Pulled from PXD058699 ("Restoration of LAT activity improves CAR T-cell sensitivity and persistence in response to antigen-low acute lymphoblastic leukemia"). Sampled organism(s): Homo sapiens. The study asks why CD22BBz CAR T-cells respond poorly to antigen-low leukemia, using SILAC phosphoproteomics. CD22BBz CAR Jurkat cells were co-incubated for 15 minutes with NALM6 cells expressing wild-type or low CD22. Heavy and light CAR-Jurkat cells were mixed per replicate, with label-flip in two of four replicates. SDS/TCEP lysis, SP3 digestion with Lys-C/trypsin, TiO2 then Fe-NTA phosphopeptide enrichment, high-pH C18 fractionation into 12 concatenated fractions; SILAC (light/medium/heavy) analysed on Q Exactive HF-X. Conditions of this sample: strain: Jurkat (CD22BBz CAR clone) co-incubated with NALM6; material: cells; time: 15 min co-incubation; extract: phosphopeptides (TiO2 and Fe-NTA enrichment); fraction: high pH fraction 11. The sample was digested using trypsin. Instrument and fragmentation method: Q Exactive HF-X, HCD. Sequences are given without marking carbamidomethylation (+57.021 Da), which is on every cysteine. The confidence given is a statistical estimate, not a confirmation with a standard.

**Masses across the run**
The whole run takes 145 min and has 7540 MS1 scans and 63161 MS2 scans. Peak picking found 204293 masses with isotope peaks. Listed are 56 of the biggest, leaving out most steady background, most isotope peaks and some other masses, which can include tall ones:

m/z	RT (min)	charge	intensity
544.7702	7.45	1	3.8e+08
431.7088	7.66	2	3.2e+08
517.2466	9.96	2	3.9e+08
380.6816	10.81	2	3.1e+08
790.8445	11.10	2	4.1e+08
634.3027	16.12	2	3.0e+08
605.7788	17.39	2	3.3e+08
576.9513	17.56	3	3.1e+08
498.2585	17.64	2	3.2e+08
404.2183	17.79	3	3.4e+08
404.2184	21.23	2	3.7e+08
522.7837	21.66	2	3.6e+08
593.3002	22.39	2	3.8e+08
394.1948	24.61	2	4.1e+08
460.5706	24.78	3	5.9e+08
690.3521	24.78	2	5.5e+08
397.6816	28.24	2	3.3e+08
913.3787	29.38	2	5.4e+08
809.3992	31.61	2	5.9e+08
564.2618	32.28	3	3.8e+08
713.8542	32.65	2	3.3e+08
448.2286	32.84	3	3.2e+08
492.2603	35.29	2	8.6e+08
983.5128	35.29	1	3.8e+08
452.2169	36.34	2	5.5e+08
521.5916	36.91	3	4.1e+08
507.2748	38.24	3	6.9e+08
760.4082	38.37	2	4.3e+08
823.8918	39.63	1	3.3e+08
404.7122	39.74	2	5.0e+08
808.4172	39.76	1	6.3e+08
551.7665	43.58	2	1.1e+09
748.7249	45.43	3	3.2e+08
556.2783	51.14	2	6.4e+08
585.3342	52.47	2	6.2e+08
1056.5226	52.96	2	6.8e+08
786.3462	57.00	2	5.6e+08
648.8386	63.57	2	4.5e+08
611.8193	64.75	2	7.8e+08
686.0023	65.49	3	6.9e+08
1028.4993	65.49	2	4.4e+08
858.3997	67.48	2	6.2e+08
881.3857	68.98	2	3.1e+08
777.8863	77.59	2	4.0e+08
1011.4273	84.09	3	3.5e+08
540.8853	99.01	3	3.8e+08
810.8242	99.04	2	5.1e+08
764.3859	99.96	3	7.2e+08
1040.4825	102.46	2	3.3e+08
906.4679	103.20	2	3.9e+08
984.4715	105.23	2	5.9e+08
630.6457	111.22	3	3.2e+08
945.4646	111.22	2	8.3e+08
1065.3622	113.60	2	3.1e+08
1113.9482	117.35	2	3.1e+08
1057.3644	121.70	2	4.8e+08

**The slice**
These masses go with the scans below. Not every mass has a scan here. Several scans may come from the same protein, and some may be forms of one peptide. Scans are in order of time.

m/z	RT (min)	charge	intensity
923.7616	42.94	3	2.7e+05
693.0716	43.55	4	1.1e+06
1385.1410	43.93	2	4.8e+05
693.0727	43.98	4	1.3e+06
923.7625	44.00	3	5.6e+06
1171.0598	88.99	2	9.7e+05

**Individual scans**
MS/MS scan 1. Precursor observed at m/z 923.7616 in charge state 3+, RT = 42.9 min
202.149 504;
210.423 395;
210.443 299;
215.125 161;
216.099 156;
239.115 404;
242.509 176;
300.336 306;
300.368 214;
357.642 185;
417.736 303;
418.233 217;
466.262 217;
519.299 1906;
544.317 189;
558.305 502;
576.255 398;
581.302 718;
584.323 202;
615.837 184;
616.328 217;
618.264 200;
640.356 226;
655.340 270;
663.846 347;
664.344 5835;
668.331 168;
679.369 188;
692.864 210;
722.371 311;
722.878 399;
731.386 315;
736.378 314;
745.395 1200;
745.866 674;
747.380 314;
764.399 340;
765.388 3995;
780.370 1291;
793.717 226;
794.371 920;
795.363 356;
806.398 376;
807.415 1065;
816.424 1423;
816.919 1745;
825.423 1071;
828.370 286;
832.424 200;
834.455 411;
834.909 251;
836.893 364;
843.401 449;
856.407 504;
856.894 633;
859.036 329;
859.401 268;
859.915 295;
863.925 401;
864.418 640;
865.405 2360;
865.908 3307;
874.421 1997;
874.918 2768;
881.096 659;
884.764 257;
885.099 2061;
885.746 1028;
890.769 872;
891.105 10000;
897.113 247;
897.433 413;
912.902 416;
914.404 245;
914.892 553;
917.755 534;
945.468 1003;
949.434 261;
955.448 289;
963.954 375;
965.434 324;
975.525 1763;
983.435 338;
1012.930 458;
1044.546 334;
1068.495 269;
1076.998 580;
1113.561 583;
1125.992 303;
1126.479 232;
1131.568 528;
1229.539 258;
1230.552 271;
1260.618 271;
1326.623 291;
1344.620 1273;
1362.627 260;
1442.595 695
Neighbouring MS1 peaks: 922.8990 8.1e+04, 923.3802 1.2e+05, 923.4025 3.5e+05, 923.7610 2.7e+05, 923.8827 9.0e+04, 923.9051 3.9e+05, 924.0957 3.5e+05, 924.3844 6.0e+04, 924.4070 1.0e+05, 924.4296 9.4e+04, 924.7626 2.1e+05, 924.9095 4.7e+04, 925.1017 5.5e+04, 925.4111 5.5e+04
Peptide matches:
#1 R[+6.0201]R[+6.0201]EEGPPPPSPDGASS[+79.9663]DAEPEPPSGR[+6.0201]: 0.55
#2 R[+6.0201]R[+6.0201]EEGPPPPSPDGAS[+79.9663]SDAEPEPPSGR[+6.0201]: 0.35
Annotation (first sequence):
int. GAS 216.099
b7++ 417.736
b8++ 466.262
y5 519.299
b10++ 558.305
b5 640.356
b12-H2O++ 655.340
b12++ 664.344
y7 745.395
b16-H3PO4++ 806.398
b7 834.455
precursor-H3PO4+++ 891.105
b17++ 912.902
precursor-H2O+++ 917.755
y9 945.468
b19-H3PO4++ 963.954
b21-H3PO4++ 1076.998
b21++ 1125.992
y14-H3PO4 1344.620
y14 1442.595

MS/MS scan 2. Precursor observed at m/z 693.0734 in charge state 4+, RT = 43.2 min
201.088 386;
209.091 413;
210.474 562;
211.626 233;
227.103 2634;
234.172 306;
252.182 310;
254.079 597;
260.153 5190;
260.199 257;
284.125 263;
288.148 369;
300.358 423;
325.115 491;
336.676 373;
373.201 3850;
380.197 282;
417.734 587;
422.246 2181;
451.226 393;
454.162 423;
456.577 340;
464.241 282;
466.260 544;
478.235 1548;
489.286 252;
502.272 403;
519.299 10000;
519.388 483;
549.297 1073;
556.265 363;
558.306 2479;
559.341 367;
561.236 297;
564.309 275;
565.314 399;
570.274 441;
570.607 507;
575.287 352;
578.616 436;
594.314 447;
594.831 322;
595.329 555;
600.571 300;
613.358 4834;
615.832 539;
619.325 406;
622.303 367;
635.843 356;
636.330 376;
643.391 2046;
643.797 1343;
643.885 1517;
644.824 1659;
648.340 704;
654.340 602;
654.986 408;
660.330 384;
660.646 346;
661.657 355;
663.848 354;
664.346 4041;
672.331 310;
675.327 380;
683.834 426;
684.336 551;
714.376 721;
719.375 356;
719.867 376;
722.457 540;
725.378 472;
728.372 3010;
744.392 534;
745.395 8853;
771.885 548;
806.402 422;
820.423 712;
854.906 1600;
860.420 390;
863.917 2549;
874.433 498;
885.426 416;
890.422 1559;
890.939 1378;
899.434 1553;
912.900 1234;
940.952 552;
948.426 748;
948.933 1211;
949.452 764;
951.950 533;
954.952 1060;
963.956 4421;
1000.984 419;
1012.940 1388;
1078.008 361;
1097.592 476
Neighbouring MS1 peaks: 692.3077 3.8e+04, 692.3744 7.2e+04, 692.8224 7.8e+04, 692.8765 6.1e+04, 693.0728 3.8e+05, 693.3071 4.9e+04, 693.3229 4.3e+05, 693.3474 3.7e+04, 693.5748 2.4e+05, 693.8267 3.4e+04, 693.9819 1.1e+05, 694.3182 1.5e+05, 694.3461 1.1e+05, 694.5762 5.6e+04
Peptide matches:
#1 R[+6.0201]R[+6.0201]EEGPPPPSPDGASS[+79.9663]DAEPEPPSGR[+6.0201]: 0.75
#2 R[+6.0201]R[+6.0201]EEGPPPPSPDGAS[+79.9663]SDAEPEPPSGR[+6.0201]: 0.20
Annotation (first sequence):
int. AE 201.088
int. EP-H2O 209.091
y4++ 211.626
int. EP 227.103
y5++ 260.153
int. EGP 284.125
y7++ 373.201
b7++ 417.734
y4 422.246
y9-H2O++ 464.241
b8++ 466.260
int. R[+6.0201]EEG 478.235
y5-NH3 502.272
y5 519.299
b10-H2O++ 549.297
b10++ 558.306
y6 648.340
b12++ 664.346
b13-NH3++ 684.336
b14-H2O++ 719.375
b14-NH3++ 719.867
b14++ 728.372
y7 745.395
b15++ 771.885
b16-H3PO4++ 806.402
b17-H3PO4++ 863.917
y8 874.433
b18-H3PO4++ 899.434
b17++ 912.900
b18++ 948.426
b18++ isotope 948.933
b19-H3PO4++ 963.956
b19++ 1012.940
b10-H2O 1097.592

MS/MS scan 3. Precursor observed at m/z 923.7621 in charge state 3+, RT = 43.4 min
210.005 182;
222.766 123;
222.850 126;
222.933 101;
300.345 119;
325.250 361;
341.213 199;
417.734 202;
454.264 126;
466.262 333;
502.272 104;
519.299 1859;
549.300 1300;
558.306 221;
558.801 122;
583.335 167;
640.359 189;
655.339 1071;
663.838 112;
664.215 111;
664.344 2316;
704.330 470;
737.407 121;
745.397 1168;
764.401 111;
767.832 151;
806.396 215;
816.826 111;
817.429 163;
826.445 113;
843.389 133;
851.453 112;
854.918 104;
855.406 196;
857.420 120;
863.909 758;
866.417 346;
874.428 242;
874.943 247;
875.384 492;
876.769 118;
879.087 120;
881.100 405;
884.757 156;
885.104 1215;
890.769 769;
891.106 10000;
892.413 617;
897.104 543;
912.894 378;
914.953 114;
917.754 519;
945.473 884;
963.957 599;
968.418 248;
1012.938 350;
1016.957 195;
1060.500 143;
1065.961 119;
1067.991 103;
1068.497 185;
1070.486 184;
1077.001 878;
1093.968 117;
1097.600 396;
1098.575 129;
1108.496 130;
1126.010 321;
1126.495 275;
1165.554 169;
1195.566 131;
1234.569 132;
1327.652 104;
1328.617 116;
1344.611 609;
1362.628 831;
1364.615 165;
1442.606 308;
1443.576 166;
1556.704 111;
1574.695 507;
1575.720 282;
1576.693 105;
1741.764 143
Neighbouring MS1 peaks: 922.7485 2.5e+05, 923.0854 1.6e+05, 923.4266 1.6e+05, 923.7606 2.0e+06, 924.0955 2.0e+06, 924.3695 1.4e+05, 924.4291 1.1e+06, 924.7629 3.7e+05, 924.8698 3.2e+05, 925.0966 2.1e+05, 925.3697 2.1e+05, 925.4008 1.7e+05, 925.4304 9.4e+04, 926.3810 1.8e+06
Peptide matches:
#1 R[+6.0201]R[+6.0201]EEGPPPPS[+79.9663]PDGASSDAEPEPPSGR[+6.0201]: 0.99
Annotation:
b2 325.250
b7++ 417.734
b8++ 466.262
y5-NH3 502.272
y5 519.299
b10-H3PO4++ 549.300
b4 583.335
b5 640.359
b12-H3PO4++ 655.339
b12++ 704.330
b6 737.407
y7 745.397
b16-H3PO4++ 806.396
b7-NH3 817.429
y8-NH3 857.420
b17-H3PO4++ 863.909
y8 874.428
precursor-H3PO4+++ 891.106
b17++ 912.894
precursor-H2O+++ 917.754
y9 945.473
b19-H3PO4++ 963.957
y19++ 968.418
b19++ 1012.938
y10 1060.500
b21-H3PO4++ 1077.001
y22++ 1093.968
b10-H3PO4 1097.600
b21++ 1126.010
b10 1195.566
y12 1234.569
y14-H2O 1344.611
y14 1362.628
y16-H2O 1556.704
y16 1574.695

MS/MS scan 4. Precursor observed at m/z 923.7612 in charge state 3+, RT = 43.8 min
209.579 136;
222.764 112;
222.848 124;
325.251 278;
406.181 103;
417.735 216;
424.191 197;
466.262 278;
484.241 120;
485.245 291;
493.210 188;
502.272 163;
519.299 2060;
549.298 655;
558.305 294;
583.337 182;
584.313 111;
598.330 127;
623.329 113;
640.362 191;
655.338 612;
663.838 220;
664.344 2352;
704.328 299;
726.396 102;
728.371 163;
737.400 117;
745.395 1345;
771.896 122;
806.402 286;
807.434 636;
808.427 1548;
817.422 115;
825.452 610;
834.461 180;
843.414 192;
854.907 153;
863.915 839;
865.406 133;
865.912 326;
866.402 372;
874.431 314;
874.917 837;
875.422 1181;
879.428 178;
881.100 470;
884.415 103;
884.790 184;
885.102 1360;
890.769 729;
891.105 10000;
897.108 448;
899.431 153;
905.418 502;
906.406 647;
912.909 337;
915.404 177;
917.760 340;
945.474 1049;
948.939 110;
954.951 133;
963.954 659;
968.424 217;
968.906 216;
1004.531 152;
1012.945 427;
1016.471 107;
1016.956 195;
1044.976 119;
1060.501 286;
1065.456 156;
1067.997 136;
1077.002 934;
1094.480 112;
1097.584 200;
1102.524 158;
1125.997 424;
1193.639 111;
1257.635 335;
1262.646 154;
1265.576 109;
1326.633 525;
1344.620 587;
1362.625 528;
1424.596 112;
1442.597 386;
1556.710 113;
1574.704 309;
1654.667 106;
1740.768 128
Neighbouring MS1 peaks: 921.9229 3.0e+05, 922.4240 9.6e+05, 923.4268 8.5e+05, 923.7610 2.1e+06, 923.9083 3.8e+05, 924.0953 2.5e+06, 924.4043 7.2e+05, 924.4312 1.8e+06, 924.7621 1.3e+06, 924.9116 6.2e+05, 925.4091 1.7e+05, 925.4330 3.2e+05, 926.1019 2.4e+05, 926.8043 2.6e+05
Same precursor as scan 3 and at about the same time. The peaks in common include that scan's b21++, y5, y7, y8, y9, y10, y14 and y16.
Peptide matches:
#1 R[+6.0201]R[+6.0201]EEGPPPPS[+79.9663]PDGASSDAEPEPPSGR[+6.0201]: 0.60
#2 R[+6.0201]R[+6.0201]EEGPPPPSPDGASS[+79.9663]DAEPEPPSGR[+6.0201]: 0.35
#3 R[+6.0201]R[+6.0201]EEGPPPPSPDGAS[+79.9663]SDAEPEPPSGR[+6.0201]: 0.05
Annotation (first sequence):
b2 325.251
b7++ 417.735
b8++ 466.262
y5-NH3 502.272
y5 519.299
b10-H3PO4++ 549.298
b4 583.337
b5-NH3 623.329
b5 640.362
b12-H3PO4++ 655.338
b12++ 704.328
y7-NH3 728.371
y7 745.395
b16-H3PO4++ 806.402
b7 834.461
b17-H3PO4++ 863.915
y8 874.431
precursor-H3PO4+++ 891.105
b18-H3PO4++ 899.431
b17++ 912.909
precursor-H2O+++ 917.760
y9 945.474
b19-H3PO4++ 963.954
b19++ 1012.945
y21-H3PO4++ 1016.471
y22-H3PO4++ 1044.976
y10 1060.501
y21++ 1065.456
b21-H3PO4++ 1077.002
b10-H3PO4 1097.584
b21++ 1125.997
y14-H2O 1344.620
y14 1362.625
y16-H2O 1556.710
y16 1574.704
y18-H3PO4 1740.768

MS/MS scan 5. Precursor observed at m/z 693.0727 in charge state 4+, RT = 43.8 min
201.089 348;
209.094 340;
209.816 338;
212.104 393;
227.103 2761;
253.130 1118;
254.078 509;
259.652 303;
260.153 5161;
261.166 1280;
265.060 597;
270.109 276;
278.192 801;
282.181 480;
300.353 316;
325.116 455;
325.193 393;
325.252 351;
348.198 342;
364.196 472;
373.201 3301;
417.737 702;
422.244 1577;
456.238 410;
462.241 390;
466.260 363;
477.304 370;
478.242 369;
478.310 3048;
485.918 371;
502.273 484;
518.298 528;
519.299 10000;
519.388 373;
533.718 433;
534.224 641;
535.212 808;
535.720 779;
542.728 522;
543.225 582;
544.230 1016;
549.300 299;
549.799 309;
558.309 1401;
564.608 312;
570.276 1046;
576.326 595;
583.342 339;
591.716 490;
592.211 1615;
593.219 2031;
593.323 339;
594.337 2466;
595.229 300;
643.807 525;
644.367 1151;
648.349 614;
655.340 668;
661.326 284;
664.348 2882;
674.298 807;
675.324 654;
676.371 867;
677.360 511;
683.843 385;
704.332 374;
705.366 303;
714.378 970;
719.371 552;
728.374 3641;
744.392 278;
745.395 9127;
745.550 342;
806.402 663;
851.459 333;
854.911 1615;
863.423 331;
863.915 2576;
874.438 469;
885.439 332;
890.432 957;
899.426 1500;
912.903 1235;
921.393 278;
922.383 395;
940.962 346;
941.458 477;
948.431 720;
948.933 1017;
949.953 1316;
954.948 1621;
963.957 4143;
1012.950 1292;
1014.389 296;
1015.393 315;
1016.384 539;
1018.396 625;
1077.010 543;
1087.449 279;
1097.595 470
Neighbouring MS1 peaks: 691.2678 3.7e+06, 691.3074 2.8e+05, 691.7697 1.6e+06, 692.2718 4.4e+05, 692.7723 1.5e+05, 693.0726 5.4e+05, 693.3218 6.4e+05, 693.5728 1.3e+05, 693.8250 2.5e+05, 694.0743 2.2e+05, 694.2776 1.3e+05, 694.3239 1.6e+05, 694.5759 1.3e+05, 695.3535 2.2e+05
Same neutral mass as scan 3, at another charge and at about the same time. Shared peaks include scan 3's b7++, b8++, b12++, b17++, b19++, y5, y7 and y8.
Peptide matches:
#1 R[+6.0201]R[+6.0201]EEGPPPPS[+79.9663]PDGASSDAEPEPPSGR[+6.0201]: 0.85
#2 R[+6.0201]R[+6.0201]EEGPPPPSPDGAS[+79.9663]SDAEPEPPSGR[+6.0201]: 0.05
#3 R[+6.0201]R[+6.0201]EEGPPPPSPDGASS[+79.9663]DAEPEPPSGR[+6.0201]: 0.05
Annotation (first sequence):
int. AE 201.089
int. EP-H2O 209.094
int. EP 227.103
y5++ 260.153
int. PS[+79.9663] 265.060
int. PDG 270.109
y3 325.193
b2 325.252
y7-H2O++ 364.196
y7++ 373.201
b7++ 417.737
y4 422.244
b8++ 466.260
y5-NH3 502.273
y5 519.299
b10-H3PO4++ 549.300
b10-H3PO4++ isotope 549.799
b4 583.342
y6 648.349
b12-H3PO4++ 655.340
b13-H3PO4++ 683.843
b12++ 704.332
b14-H3PO4++ 719.371
y7-NH3 728.374
y7 745.395
b16-H3PO4++ 806.402
b17-H3PO4++ 863.915
y8 874.438
b18-H3PO4++ 899.426
b17++ 912.903
b18++ 948.431
b18++ isotope 948.933
b19-H3PO4++ 963.957
b19++ 1012.950
b21-H3PO4++ 1077.010
b10-H3PO4 1097.595

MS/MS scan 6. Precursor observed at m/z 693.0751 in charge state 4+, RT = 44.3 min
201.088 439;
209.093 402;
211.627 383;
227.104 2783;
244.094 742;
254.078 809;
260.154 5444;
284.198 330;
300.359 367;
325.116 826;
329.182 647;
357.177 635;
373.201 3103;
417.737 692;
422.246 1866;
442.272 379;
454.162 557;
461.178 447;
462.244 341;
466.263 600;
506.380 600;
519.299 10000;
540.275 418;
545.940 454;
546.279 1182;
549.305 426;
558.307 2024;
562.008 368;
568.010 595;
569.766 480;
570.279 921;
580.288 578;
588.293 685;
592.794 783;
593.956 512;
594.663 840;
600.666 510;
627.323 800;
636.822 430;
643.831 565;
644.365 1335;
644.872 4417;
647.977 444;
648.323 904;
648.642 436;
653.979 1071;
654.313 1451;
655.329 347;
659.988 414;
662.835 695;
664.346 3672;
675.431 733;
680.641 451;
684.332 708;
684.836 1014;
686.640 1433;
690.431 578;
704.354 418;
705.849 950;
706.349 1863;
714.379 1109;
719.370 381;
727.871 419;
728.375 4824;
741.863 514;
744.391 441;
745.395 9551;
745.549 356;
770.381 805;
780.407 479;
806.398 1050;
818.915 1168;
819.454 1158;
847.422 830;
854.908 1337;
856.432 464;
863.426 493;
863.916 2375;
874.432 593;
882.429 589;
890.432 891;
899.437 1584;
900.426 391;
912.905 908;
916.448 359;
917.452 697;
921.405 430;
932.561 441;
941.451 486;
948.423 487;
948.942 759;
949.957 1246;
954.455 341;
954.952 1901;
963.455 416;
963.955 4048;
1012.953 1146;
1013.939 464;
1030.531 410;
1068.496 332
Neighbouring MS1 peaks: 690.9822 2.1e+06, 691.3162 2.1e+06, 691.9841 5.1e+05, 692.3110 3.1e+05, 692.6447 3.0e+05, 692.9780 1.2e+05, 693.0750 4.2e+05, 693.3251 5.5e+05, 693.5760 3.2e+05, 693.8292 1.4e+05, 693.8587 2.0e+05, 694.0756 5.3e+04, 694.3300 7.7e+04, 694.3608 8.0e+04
Peptide matches:
#1 R[+6.0201]R[+6.0201]EEGPPPPSPDGAS[+79.9663]SDAEPEPPSGR[+6.0201]: 0.50
#2 R[+6.0201]R[+6.0201]EEGPPPPSPDGASS[+79.9663]DAEPEPPSGR[+6.0201]: 0.40
Annotation (first sequence):
int. AE 201.088
int. EP-H2O 209.093
y4++ 211.627
int. EP 227.104
int. DGA 244.094
y5++ 260.154
y7++ 373.201
b7++ 417.737
y4 422.246
b13+++ 462.244
b8++ 466.263
y5 519.299
b10-H2O++ 549.305
b10++ 558.307
b12++ 664.346
b14-H2O++ 719.370
b14++ 728.375
y7 745.395
b16-H3PO4++ 806.398
y8-H2O 856.432
b17-H3PO4++ 863.916
y8 874.432
b18-H3PO4++ 899.437
b17++ 912.905
b18++ 948.423
b19-H3PO4++ 963.955
b19++ 1012.953

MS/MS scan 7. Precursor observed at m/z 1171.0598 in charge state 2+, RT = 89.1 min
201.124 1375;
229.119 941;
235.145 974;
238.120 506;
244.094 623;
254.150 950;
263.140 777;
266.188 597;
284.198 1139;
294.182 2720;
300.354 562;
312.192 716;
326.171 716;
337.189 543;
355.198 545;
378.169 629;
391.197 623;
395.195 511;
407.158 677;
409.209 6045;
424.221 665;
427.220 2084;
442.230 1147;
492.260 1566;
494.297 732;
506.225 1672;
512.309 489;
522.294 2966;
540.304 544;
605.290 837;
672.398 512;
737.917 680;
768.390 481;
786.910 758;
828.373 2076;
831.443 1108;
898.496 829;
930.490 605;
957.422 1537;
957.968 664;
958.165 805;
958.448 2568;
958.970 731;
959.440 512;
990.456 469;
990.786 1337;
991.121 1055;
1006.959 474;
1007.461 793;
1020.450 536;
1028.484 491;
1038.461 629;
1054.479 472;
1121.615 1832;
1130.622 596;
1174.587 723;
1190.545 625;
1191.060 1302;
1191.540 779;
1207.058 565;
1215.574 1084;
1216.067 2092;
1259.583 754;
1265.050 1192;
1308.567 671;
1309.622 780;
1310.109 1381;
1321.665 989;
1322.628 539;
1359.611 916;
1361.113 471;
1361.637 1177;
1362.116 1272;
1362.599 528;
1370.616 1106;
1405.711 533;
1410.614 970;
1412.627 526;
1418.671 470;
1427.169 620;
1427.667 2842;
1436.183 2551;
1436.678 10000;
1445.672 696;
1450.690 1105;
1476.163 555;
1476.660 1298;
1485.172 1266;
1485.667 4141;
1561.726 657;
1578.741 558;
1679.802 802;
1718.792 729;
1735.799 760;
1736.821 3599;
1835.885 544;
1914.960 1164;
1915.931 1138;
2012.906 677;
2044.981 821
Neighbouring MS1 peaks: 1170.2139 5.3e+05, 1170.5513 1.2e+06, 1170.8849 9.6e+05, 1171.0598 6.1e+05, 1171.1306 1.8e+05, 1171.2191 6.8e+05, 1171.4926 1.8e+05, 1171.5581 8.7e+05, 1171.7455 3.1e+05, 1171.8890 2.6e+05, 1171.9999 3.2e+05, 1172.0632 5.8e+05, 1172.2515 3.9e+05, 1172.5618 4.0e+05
Peptide matches:
#1 VYDQVGTQEFEDVSYESTLK[+4.0251]: 0.90
Annotation:
a2 235.145
b2 263.140
b3 378.169
b4 506.225
b5 605.290
y7 831.443
y8 930.490
b9 1020.450
y10 1174.587
y11 1321.665
y12 1450.690
y13-NH3 1561.726
y13 1578.741
y14 1679.802
y15-H2O 1718.792
y15 1736.821
y16 1835.885

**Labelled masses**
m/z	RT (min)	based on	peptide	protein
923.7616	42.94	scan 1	R[+6.0201]R[+6.0201]EEGPPPPSPDGASS[+79.9663]DAEPEPPSGR[+6.0201] (site uncertain)	SMC4
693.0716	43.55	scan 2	R[+6.0201]R[+6.0201]EEGPPPPSPDGASS[+79.9663]DAEPEPPSGR[+6.0201] (site uncertain)	SMC4
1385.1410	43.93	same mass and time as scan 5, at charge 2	R[+6.0201]R[+6.0201]EEGPPPPS[+79.9663]PDGASSDAEPEPPSGR[+6.0201] (site uncertain)	SMC4
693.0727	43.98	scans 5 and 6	R[+6.0201]R[+6.0201]EEGPPPPS[+79.9663]PDGASSDAEPEPPSGR[+6.0201] (site uncertain)	SMC4
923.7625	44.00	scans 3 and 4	R[+6.0201]R[+6.0201]EEGPPPPS[+79.9663]PDGASSDAEPEPPSGR[+6.0201]	SMC4
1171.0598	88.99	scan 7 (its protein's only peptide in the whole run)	VYDQVGTQEFEDVSYESTLK[+4.0251]	THOP1 (rests on one peptide)